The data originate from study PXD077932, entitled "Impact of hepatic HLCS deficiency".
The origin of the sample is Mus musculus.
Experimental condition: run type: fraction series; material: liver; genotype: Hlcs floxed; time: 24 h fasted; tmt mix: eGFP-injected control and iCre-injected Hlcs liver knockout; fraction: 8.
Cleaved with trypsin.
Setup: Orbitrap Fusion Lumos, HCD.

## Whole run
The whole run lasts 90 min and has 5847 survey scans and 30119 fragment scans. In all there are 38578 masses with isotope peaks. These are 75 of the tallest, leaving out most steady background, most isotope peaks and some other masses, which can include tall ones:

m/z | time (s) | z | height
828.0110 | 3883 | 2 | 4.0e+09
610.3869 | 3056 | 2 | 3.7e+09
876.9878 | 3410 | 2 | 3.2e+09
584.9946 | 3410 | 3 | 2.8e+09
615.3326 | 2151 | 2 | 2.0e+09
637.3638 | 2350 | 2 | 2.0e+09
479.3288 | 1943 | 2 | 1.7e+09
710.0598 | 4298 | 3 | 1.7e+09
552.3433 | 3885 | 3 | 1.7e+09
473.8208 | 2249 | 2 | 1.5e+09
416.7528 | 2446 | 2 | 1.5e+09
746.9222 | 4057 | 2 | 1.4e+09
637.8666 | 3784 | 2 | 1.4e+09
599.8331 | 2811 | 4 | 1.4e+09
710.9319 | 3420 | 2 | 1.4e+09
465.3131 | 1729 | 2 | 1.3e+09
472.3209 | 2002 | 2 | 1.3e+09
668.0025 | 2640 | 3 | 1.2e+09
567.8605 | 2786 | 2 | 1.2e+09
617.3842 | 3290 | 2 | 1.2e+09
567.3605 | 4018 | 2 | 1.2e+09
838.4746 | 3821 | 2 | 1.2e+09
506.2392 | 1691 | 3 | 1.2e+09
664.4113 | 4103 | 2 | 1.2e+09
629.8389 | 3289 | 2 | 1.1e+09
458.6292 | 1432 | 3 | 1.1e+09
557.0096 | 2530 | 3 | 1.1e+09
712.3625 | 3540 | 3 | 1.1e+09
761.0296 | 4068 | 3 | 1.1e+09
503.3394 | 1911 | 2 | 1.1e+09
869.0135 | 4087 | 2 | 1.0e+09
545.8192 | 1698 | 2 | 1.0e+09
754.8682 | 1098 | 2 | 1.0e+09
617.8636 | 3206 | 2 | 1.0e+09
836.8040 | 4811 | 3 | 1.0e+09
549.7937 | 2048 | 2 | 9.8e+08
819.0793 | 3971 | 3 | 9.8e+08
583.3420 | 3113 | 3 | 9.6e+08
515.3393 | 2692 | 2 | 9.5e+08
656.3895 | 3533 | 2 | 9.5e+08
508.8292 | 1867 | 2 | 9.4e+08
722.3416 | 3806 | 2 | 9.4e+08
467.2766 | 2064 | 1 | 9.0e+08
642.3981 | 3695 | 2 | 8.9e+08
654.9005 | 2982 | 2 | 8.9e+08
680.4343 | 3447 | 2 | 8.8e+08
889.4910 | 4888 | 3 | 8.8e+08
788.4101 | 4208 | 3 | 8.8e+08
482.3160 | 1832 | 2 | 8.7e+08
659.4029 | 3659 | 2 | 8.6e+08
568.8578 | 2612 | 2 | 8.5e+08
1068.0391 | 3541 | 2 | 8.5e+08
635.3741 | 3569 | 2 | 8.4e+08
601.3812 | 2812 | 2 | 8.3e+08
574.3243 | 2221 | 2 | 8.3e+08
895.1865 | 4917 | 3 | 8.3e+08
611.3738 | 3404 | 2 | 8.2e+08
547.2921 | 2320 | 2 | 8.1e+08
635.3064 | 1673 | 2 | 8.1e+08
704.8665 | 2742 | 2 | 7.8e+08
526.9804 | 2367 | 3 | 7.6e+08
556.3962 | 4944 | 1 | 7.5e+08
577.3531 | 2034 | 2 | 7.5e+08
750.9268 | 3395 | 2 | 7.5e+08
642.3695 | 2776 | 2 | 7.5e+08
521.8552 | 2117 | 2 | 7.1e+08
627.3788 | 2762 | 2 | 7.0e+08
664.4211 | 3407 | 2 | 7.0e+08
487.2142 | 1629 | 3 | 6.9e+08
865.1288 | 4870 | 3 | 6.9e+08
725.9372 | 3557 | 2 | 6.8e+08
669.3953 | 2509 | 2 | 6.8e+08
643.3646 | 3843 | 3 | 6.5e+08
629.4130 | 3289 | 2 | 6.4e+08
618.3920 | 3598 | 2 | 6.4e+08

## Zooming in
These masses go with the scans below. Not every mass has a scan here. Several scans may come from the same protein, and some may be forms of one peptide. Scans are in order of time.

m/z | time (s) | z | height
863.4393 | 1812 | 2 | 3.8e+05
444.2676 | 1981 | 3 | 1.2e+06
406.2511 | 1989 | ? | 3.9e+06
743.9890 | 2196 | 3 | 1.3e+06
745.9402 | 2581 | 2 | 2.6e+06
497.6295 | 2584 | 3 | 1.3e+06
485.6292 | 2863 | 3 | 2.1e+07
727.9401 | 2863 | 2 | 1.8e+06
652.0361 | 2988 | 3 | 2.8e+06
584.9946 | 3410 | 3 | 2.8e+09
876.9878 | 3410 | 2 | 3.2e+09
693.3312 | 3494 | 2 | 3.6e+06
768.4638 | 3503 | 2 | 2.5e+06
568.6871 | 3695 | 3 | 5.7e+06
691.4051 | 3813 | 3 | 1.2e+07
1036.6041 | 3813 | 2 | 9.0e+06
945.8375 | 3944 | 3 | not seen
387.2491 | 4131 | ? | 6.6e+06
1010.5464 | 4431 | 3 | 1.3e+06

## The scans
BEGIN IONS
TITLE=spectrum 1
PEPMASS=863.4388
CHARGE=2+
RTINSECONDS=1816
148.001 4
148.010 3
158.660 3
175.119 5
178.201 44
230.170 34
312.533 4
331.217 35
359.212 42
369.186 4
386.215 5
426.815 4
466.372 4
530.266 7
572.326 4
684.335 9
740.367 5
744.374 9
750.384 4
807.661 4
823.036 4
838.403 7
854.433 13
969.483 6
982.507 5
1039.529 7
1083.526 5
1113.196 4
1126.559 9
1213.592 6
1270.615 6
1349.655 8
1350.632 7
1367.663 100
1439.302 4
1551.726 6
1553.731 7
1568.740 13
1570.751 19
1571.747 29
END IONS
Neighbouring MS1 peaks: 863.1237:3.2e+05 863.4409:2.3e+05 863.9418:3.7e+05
Peptide call: (tmt)-EPGSSGPQNLSGPGGR (0.99)
From: Nonsense-mediated mRNA decay factor SMG9 (Smg9, Q9DB90)
Peak annotations:
- 175.119: y(1)+
- 230.170: cleaved tag
- 331.217: a(1)+
- 359.212: b(1)+
- 369.186: y(4)-NH3+
- 386.215: y(4)+
- 530.266: y(6)+
- 684.335: y(15)++
- 740.367: y(8)-NH3+
- 744.374: b(6)+
- 854.433: precursor-H2O++
- 969.483: b(8)+
- 982.507: y(10)+
- 1039.529: y(11)+
- 1083.526: b(9)+
- 1126.559: y(12)+
- 1213.592: y(13)+
- 1270.615: y(14)+
- 1349.655: y(15)-H2O+
- 1350.632: y(15)-NH3+
- 1367.663: y(15)+

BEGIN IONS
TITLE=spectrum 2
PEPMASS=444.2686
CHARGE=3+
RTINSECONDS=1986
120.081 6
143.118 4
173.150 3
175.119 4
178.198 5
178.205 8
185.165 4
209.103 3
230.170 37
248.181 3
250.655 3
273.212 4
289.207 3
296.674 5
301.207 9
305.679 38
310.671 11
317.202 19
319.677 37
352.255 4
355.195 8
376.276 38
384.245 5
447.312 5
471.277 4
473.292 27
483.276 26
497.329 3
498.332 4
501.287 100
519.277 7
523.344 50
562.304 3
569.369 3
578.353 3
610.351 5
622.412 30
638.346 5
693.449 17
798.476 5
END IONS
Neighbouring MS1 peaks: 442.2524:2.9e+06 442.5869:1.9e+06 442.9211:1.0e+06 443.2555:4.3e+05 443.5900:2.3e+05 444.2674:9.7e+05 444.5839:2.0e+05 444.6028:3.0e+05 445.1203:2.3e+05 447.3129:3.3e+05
Peptide call: (tmt)-SPSHAVFK(tmt) (0.95)
From: Target of rapamycin complex 2 subunit MAPKAP1 (Mapkap1, Q8BKH7)
Peak annotations:
- 120.081: immonium F
- 209.103: HA internal
- 230.170: cleaved tag
- 289.207: a(1)+
- 310.671: b(4)-H2O++
- 317.202: b(1)+
- 319.677: b(4)++
- 355.195: b(5)++
- 376.276: y(1)+
- 473.292: a(3)+
- 483.276: b(3)-H2O+
- 501.287: b(3)+
- 523.344: y(2)+
- 610.351: a(4)+
- 622.412: y(3)+
- 638.346: b(4)+
- 693.449: y(4)+

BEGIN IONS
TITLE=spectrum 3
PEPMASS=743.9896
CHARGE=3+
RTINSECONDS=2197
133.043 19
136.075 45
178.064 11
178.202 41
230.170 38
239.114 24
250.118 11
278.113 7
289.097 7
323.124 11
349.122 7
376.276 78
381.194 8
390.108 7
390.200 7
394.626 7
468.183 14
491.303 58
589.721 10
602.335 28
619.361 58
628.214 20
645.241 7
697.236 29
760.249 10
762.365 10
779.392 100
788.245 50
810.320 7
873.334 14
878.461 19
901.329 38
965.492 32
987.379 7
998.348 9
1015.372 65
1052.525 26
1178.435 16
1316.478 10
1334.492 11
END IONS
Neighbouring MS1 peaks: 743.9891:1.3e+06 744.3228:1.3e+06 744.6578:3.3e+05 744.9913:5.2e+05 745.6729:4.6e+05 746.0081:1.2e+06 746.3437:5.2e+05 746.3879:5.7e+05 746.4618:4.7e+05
Peptide call: THNDC(cam)C(cam)INYSSVC(cam)QDK(tmt) (0.99)
From: Ectonucleotide pyrophosphatase/phosphodiesterase family member 1 (Enpp1, P06802)
Peak annotations:
- 133.043: immonium C(cam)
- 136.075: immonium Y
- 230.170: cleaved tag
- 239.114: b(2)+
- 250.118: NY-CO internal
- 278.113: NY internal
- 289.097: C(cam)Q internal
- 376.276: y(1)+
- 381.194: y(4)-H2O++
- 390.108: NDC(cam) internal
- 390.200: y(4)++
- 394.626: b(6)++
- 468.183: b(4)+
- 491.303: y(2)+
- 589.721: b(9)++
- 602.335: y(3)-NH3+
- 619.361: y(3)+
- 628.214: b(5)+
- 760.249: a(6)+
- 762.365: y(4)-NH3+
- 779.392: y(4)+
- 788.245: b(6)+
- 873.334: a(7)+
- 878.461: y(5)+
- 901.329: b(7)+
- 965.492: y(6)+
- 987.379: a(8)+
- 998.348: b(8)-NH3+
- 1015.372: b(8)+
- 1052.525: y(7)+
- 1178.435: b(9)+
- 1334.492: b(11)-H2O+

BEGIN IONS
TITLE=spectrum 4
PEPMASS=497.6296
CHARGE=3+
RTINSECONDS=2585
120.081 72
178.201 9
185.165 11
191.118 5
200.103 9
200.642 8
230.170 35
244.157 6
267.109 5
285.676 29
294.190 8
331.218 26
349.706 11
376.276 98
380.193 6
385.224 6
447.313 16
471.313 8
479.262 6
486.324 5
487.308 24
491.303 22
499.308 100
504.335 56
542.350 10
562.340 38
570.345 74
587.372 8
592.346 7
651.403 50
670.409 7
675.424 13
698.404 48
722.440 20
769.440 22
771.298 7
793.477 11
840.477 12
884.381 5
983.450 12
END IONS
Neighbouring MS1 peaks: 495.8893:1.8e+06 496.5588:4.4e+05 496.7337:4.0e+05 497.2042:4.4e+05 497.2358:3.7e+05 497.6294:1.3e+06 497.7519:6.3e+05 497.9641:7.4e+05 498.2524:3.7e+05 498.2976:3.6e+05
Peptide call: (tmt)-TPAAQAAFQK(tmt) (0.99)
From: Hemoglobin subunit beta-1 (Hbb-b1, P02088) (or a close relative)
Peak annotations:
- 120.081: immonium F
- 200.103: AQ internal
- 230.170: cleaved tag
- 244.157: y(2)-NH3++
- 331.218: b(1)+
- 376.276: y(1)+
- 471.313: a(3)+
- 486.324: y(2)-H2O+
- 487.308: y(2)-NH3+
- 499.308: b(3)+
- 504.335: y(2)+
- 542.350: a(4)+
- 570.345: b(4)+
- 651.403: y(3)+
- 670.409: a(5)+
- 698.404: b(5)+
- 722.440: y(4)+
- 769.440: b(6)+
- 793.477: y(5)+
- 840.477: b(7)+

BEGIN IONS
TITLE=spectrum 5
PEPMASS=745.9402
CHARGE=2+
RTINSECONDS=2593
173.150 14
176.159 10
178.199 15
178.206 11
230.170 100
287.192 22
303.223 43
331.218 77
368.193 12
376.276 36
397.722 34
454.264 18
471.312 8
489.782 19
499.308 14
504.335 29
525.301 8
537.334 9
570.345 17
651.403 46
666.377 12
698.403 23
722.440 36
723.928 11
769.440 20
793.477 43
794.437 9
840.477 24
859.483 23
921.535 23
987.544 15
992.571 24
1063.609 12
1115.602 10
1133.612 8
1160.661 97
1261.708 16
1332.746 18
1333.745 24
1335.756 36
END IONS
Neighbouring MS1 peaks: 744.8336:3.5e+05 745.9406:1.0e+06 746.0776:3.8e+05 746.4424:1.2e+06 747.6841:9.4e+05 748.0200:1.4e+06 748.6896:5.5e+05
Same neutral mass as scan 4, at another charge and at about the same time. Shared peaks include that scan's b(5)+, b(6)+, b(7)+, y(1)+, y(2)+, y(3)+, y(4)+ and y(5)+.
Peptide call: (tmt)-TPAAQAAFQK(tmt) (0.99)
From: Hemoglobin subunit beta-1 (Hbb-b1, P02088) (or a close relative)
Peak annotations:
- 230.170: cleaved tag
- 303.223: a(1)+
- 331.218: b(1)+
- 368.193: PAAQ internal
- 376.276: y(1)+
- 471.312: a(3)+
- 499.308: b(3)+
- 504.335: y(2)+
- 570.345: b(4)+
- 651.403: y(3)+
- 698.403: b(5)+
- 722.440: y(4)+
- 769.440: b(6)+
- 793.477: y(5)+
- 840.477: b(7)+
- 921.535: y(6)+
- 987.544: b(8)+
- 992.571: y(7)+
- 1063.609: y(8)+
- 1115.602: b(9)+
- 1160.661: y(9)+

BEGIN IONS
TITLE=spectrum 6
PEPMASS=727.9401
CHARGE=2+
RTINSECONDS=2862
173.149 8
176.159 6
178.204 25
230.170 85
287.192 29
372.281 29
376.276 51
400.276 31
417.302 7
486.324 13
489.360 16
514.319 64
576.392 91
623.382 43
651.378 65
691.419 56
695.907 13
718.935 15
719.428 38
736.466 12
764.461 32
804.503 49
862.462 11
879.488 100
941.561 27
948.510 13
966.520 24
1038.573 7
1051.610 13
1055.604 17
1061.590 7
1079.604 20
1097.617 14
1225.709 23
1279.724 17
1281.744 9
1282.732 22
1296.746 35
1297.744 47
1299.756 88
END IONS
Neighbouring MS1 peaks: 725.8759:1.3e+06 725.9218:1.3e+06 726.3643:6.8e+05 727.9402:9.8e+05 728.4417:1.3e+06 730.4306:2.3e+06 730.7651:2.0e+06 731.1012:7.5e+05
Peptide call: (tmt)-GLNHLDSLK(tmt) (0.99)
From: Hemoglobin subunit beta-1 (Hbb-b1, P02088) (or a close relative)
Peak annotations:
- 230.170: cleaved tag
- 287.192: b(1)+
- 372.281: a(2)+
- 376.276: y(1)+
- 400.276: b(2)+
- 486.324: a(3)+
- 489.360: y(2)+
- 514.319: b(3)+
- 576.392: y(3)+
- 623.382: a(4)+
- 651.378: b(4)+
- 691.419: y(4)+
- 718.935: precursor-H2O++
- 719.428: precursor-NH3++
- 736.466: a(5)+
- 764.461: b(5)+
- 804.503: y(5)+
- 862.462: b(6)-NH3+
- 879.488: b(6)+
- 941.561: y(6)+
- 948.510: b(7)-H2O+
- 966.520: b(7)+
- 1038.573: y(7)-NH3+
- 1051.610: a(8)+
- 1055.604: y(7)+
- 1061.590: b(8)-H2O+
- 1079.604: b(8)+

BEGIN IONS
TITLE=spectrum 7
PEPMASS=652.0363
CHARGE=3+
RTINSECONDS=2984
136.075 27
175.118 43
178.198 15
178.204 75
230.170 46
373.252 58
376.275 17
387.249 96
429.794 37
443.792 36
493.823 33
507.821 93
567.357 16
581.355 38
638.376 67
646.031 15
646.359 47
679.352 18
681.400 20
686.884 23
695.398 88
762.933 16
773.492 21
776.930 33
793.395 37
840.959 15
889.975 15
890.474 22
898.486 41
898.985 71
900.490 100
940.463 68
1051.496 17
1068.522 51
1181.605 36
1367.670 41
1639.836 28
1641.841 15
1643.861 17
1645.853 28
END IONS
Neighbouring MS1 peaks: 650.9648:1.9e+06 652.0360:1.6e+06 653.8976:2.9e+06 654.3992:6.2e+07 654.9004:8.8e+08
Peptide call: (tmt)-K(tmt)GEIQFNNYQVR (0.99)
From: ATP-binding cassette sub-family C member 2 (Abcc2, Q8VI47)
Peak annotations:
- 136.075: immonium Y
- 175.118: y(1)+
- 230.170: cleaved tag
- 387.249: b(3)++
- 443.792: b(4)++
- 507.821: b(5)++
- 581.355: b(6)++
- 638.376: b(7)++
- 646.031: precursor-H2O+++
- 646.359: precursor-NH3+++
- 679.352: y(5)+
- 686.884: b(8)-NH3++
- 695.398: b(8)++
- 773.492: b(3)+
- 776.930: b(9)++
- 793.395: y(6)+
- 840.959: b(10)++
- 940.463: y(7)+
- 1051.496: y(8)-NH3+
- 1068.522: y(8)+
- 1181.605: y(9)+
- 1367.670: y(11)+

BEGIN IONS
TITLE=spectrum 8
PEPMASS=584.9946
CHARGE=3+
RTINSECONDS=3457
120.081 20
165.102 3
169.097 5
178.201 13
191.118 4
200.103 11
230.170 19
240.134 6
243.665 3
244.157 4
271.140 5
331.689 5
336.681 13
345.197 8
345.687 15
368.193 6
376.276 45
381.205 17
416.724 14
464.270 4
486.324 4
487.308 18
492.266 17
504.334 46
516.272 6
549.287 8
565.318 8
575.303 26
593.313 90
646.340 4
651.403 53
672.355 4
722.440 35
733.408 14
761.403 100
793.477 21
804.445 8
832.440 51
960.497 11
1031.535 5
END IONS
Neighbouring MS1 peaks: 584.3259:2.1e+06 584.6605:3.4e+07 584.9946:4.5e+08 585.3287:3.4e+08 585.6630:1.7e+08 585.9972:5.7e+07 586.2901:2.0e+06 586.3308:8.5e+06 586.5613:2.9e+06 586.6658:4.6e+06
Against scan 4, the neutral mass is about 262.09 Da heavier. Recurring here: scan 4's y(1)+, y(2)+, y(3)+, y(4)+ and y(5)+. Shifted by that mass: that scan's b(1)+ to 593.313 (b(3)+ here), b(3)+ to 761.403 (b(5)+ here), b(4)+ to 832.440 (b(6)+ here), b(5)+ to 960.497 (b(7)+ here), b(6)+ to 1031.535 (b(8)+ here).
Peptide call: (tmt)-DFTPAAQAAFQK(tmt) (0.99)
From: Hemoglobin subunit beta-1 (Hbb-b1, P02088) (or a close relative)
Peak annotations:
- 120.081: immonium F
- 169.097: PA internal
- 200.103: AQ internal
- 230.170: cleaved tag
- 240.134: PAA internal
- 244.157: y(2)-NH3++
- 271.140: AAQ internal
- 345.197: b(1)+
- 368.193: PAAQ internal
- 376.276: y(1)+
- 464.270: a(2)+
- 486.324: y(2)-H2O+
- 487.308: y(2)-NH3+
- 492.266: b(2)+
- 504.334: y(2)+
- 565.318: a(3)+
- 575.303: b(3)-H2O+
- 593.313: b(3)+
- 651.403: y(3)+
- 672.355: b(4)-H2O+
- 722.440: y(4)+
- 733.408: a(5)+
- 761.403: b(5)+
- 793.477: y(5)+
- 804.445: a(6)+
- 832.440: b(6)+
- 960.497: b(7)+
- 1031.535: b(8)+

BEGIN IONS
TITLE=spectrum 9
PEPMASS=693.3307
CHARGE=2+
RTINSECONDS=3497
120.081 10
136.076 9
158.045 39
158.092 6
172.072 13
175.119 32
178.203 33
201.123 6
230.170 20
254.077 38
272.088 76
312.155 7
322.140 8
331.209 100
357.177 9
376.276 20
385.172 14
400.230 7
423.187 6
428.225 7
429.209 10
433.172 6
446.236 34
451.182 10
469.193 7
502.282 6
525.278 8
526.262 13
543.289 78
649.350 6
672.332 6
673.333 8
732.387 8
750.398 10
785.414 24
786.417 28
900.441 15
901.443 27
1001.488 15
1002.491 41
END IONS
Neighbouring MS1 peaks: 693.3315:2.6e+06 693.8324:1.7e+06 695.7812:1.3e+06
Peptide call: unknown

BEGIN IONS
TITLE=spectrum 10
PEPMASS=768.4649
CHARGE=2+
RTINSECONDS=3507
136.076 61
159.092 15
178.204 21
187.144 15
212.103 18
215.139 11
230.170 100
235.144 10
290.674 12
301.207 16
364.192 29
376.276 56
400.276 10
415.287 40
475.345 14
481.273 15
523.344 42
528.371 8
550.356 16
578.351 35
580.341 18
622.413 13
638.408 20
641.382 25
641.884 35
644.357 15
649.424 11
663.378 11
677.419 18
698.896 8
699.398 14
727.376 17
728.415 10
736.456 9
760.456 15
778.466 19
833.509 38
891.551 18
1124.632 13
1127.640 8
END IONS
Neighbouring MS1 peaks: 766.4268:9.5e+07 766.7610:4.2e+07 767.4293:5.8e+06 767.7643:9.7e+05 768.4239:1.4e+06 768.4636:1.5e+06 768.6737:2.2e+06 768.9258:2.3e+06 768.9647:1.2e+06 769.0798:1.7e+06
Peptide call: (tmt)-AVVNDATIFK(tmt) (0.99)
From: Cullin-5 (Cul5, Q9D5V5)
Peak annotations:
- 230.170: cleaved tag
- 301.207: b(1)+
- 376.276: y(1)+
- 400.276: b(2)+
- 523.344: y(2)+
- 728.415: b(5)+
Apparently also in the isolation window: (tmt)-HNVM(ox)VSTEWAAPNVFK(tmt)/3 at m/z 768.75, with b(2)+ 481.273, b(3)+ 580.341, y(3)+ 622.413, b(4)+ 727.376, y(4)+ 736.456, y(5)+ 833.509

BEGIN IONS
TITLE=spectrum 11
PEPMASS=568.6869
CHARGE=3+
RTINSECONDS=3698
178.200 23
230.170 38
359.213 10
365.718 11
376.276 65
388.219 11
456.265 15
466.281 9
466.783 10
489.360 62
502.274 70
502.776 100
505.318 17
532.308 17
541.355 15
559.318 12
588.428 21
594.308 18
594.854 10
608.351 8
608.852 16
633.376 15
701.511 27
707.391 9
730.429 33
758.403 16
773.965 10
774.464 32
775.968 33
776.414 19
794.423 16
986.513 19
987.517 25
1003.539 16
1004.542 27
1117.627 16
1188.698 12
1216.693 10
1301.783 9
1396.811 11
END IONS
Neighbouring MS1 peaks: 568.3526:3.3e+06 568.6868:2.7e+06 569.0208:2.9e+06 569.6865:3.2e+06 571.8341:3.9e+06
Peptide call: (tmt)-YRPELDLVLK(tmt) (0.99)
From: ATP-binding cassette sub-family C member 2 (Abcc2, Q8VI47)
Peak annotations:
- 230.170: cleaved tag
- 376.276: y(1)+
- 388.219: b(4)++
- 489.360: y(2)+
- 502.274: b(6)++
- 532.308: b(2)-NH3+
- 588.428: y(3)+
- 608.351: b(8)++
- 701.511: y(4)+
- 758.403: b(4)-NH3+
- 986.513: b(6)-NH3+
- 1003.539: b(6)+

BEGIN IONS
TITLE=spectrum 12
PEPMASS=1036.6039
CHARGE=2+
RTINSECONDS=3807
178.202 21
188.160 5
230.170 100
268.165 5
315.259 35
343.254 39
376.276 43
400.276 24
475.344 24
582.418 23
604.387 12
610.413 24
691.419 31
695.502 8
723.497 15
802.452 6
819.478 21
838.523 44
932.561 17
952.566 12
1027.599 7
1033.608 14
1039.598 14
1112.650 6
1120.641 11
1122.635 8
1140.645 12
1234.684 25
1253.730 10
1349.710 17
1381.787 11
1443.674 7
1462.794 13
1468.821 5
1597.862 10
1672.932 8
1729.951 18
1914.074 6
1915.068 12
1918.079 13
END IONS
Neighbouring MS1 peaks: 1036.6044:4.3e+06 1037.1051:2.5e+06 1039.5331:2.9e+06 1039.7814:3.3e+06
Peptide call: (tmt)-IGPILDNSTLQSEVK(tmt) (0.99)
From: Serine/threonine-protein phosphatase 2A 65 kDa regulatory subunit A alpha isoform (Ppp2r1a, Q76MZ3)
Peak annotations:
- 230.170: cleaved tag
- 268.165: GPI internal
- 315.259: a(1)+
- 343.254: b(1)+
- 376.276: y(1)+
- 400.276: b(2)+
- 475.344: y(2)+
- 582.418: a(4)+
- 604.387: y(3)+
- 610.413: b(4)+
- 691.419: y(4)+
- 695.502: a(5)+
- 723.497: b(5)+
- 802.452: y(5)-NH3+
- 819.478: y(5)+
- 838.523: b(6)+
- 932.561: y(6)+
- 952.566: b(7)+
- 1027.599: precursor-H2O++
- 1033.608: y(7)+
- 1039.598: b(8)+
- 1112.650: a(9)+
- 1120.641: y(8)+
- 1122.635: b(9)-H2O+
- 1140.645: b(9)+
- 1234.684: y(9)+
- 1253.730: b(10)+
- 1349.710: y(10)+
- 1381.787: b(11)+
- 1462.794: y(11)+
- 1468.821: b(12)+
- 1597.862: b(13)+
- 1672.932: y(13)+
- 1729.951: y(14)+

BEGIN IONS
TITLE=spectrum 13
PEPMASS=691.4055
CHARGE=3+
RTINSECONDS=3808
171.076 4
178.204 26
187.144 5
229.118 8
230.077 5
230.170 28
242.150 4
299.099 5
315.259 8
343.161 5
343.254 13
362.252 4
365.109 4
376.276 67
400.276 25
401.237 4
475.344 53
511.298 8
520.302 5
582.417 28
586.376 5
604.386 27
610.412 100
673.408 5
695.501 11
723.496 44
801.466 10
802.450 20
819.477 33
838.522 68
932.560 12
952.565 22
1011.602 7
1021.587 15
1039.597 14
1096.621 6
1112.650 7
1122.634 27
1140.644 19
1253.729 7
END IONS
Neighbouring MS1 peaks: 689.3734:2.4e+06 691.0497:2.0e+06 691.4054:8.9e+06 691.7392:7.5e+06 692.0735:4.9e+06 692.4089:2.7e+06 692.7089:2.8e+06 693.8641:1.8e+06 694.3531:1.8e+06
The same neutral mass as scan 12, at another charge and at about the same time. Recurring here: that scan's b(8)+, b(9)+, b(10)+, y(1)+, y(2)+, y(3)+, y(5)+ and y(6)+.
Peptide call: (tmt)-IGPILDNSTLQSEVK(tmt) (0.99)
From: Serine/threonine-protein phosphatase 2A 65 kDa regulatory subunit A alpha isoform (Ppp2r1a, Q76MZ3)
Peak annotations:
- 229.118: LD internal
- 230.077: DN internal
- 230.170: cleaved tag
- 242.150: LQ internal
- 315.259: a(1)+
- 343.161: LDN internal
- 343.254: b(1)+
- 376.276: y(1)+
- 400.276: b(2)+
- 401.237: y(5)-H2O++
- 475.344: y(2)+
- 582.417: a(4)+
- 586.376: y(3)-H2O+
- 604.386: y(3)+
- 610.412: b(4)+
- 673.408: y(4)-H2O+
- 695.501: a(5)+
- 723.496: b(5)+
- 801.466: y(5)-H2O+
- 802.450: y(5)-NH3+
- 819.477: y(5)+
- 838.522: b(6)+
- 932.560: y(6)+
- 952.565: b(7)+
- 1011.602: a(8)+
- 1021.587: b(8)-H2O+
- 1039.597: b(8)+
- 1112.650: a(9)+
- 1122.634: b(9)-H2O+
- 1140.644: b(9)+
- 1253.729: b(10)+

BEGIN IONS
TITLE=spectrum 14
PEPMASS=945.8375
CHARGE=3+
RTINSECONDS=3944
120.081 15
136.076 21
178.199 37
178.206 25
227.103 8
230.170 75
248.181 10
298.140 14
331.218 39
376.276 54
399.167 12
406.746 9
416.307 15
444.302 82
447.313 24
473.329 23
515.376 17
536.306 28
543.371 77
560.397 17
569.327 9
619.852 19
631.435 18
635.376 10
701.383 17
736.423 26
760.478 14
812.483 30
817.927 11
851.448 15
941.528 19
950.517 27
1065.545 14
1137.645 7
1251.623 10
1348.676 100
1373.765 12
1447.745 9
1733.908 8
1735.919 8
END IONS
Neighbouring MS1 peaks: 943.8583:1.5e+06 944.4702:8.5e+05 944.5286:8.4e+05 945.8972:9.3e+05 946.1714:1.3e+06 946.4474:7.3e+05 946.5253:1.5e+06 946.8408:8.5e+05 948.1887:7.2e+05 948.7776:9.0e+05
Peptide call: (tmt)-LRPTDVPETYYSFNYEALAK(tmt) (0.90)
From: Ectonucleotide pyrophosphatase/phosphodiesterase family member 1 (Enpp1, P06802)
Peak annotations:
- 120.081: immonium F
- 136.076: immonium Y
- 230.170: cleaved tag
- 376.276: y(1)+
- 406.746: b(5)++
- 447.313: y(2)+
- 543.371: y(3)-NH3+
- 560.397: y(3)+
- 569.327: b(8)++
- 619.852: b(9)++
- 631.435: y(4)+
- 701.383: b(10)++
- 760.478: y(5)+
- 812.483: b(5)+
- 1137.645: b(8)+

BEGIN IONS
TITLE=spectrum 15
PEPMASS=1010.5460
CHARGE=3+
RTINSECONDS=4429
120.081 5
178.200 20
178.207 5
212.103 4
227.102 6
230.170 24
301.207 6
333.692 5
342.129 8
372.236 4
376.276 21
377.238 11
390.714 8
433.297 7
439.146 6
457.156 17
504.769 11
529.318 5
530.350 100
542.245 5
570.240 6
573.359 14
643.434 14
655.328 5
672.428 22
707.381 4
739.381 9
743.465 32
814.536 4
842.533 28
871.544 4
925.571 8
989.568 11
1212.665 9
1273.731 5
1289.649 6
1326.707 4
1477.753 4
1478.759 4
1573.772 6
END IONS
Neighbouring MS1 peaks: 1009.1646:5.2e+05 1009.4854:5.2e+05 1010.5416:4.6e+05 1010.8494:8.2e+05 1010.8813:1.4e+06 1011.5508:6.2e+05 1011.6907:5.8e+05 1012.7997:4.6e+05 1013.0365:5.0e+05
Peptide call: (tmt)-FPVVAVM(ox)STGNELLNPEDDLLPGK(tmt) (0.99)
From: Gephyrin (Gphn, Q8BUV3)
Peak annotations:
- 120.081: immonium F
- 212.103: NP internal
- 227.102: PE internal
- 230.170: cleaved tag
- 342.129: PED internal
- 376.276: y(1)+
- 377.238: b(1)+
- 433.297: y(2)+
- 457.156: PEDD internal
- 530.350: y(3)+
- 570.240: PEDDL internal
- 573.359: b(3)+
- 643.434: y(4)+
- 672.428: b(4)+
- 743.465: b(5)+
- 814.536: a(6)+
- 842.533: b(6)+
- 871.544: y(6)+
- 925.571: b(7)-CH4SO+
- 989.568: b(7)+
- 1212.665: y(9)+
- 1326.707: y(10)+
- 1477.753: b(12)+
- 1478.759: b(12)+ 13C

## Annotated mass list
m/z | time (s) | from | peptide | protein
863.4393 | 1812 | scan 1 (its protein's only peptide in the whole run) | (tmt)-EPGSSGPQNLSGPGGR | Smg9 (rests on one peptide)
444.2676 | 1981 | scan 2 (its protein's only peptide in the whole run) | (tmt)-SPSHAVFK(tmt) | Mapkap1 (rests on one peptide)
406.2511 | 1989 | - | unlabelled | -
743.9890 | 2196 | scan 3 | THNDC(cam)C(cam)INYSSVC(cam)QDK(tmt) | Enpp1
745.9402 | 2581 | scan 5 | (tmt)-TPAAQAAFQK(tmt) | Hbb-b1 (or a close relative)
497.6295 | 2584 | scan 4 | (tmt)-TPAAQAAFQK(tmt) | Hbb-b1 (or a close relative)
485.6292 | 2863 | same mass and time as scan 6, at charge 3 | (tmt)-GLNHLDSLK(tmt) | Hbb-b1 (or a close relative)
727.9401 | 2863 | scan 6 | (tmt)-GLNHLDSLK(tmt) | Hbb-b1 (or a close relative)
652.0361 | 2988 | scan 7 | (tmt)-K(tmt)GEIQFNNYQVR | Abcc2
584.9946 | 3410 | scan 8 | (tmt)-DFTPAAQAAFQK(tmt) | Hbb-b1 (or a close relative)
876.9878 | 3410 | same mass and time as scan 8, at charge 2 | (tmt)-DFTPAAQAAFQK(tmt) | Hbb-b1 (or a close relative)
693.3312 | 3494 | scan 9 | unlabelled | -
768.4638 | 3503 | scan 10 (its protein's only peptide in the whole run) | (tmt)-AVVNDATIFK(tmt) | Cul5 (rests on one peptide)
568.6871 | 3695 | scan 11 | (tmt)-YRPELDLVLK(tmt) | Abcc2
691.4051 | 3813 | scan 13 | (tmt)-IGPILDNSTLQSEVK(tmt) | Ppp2r1a
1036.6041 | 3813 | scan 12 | (tmt)-IGPILDNSTLQSEVK(tmt) | Ppp2r1a
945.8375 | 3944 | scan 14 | (tmt)-LRPTDVPETYYSFNYEALAK(tmt) | Enpp1
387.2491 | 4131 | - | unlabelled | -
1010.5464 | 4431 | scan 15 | (tmt)-FPVVAVM(ox)STGNELLNPEDDLLPGK(tmt) | Gphn

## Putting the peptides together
- Scans 3 and 14: 2 peptides of Ectonucleotide pyrophosphatase/phosphodiesterase family member 1 (Enpp1, P06802). These scans cover residues 154-169 and 439-458 of its 906 residues.
- Scans 4, 5, 6 and 8: 3 peptides of Hemoglobin subunit beta-1 (Hbb-b1, P02088). These scans cover residues 75-83 and 122-133 of its 147 residues. 2 of the peptides could also come from a close relative.
- Scans 7 and 11: 2 peptides of ATP-binding cassette sub-family C member 2 (Abcc2, Q8VI47). These scans cover residues 1295-1316 of its 1543 residues.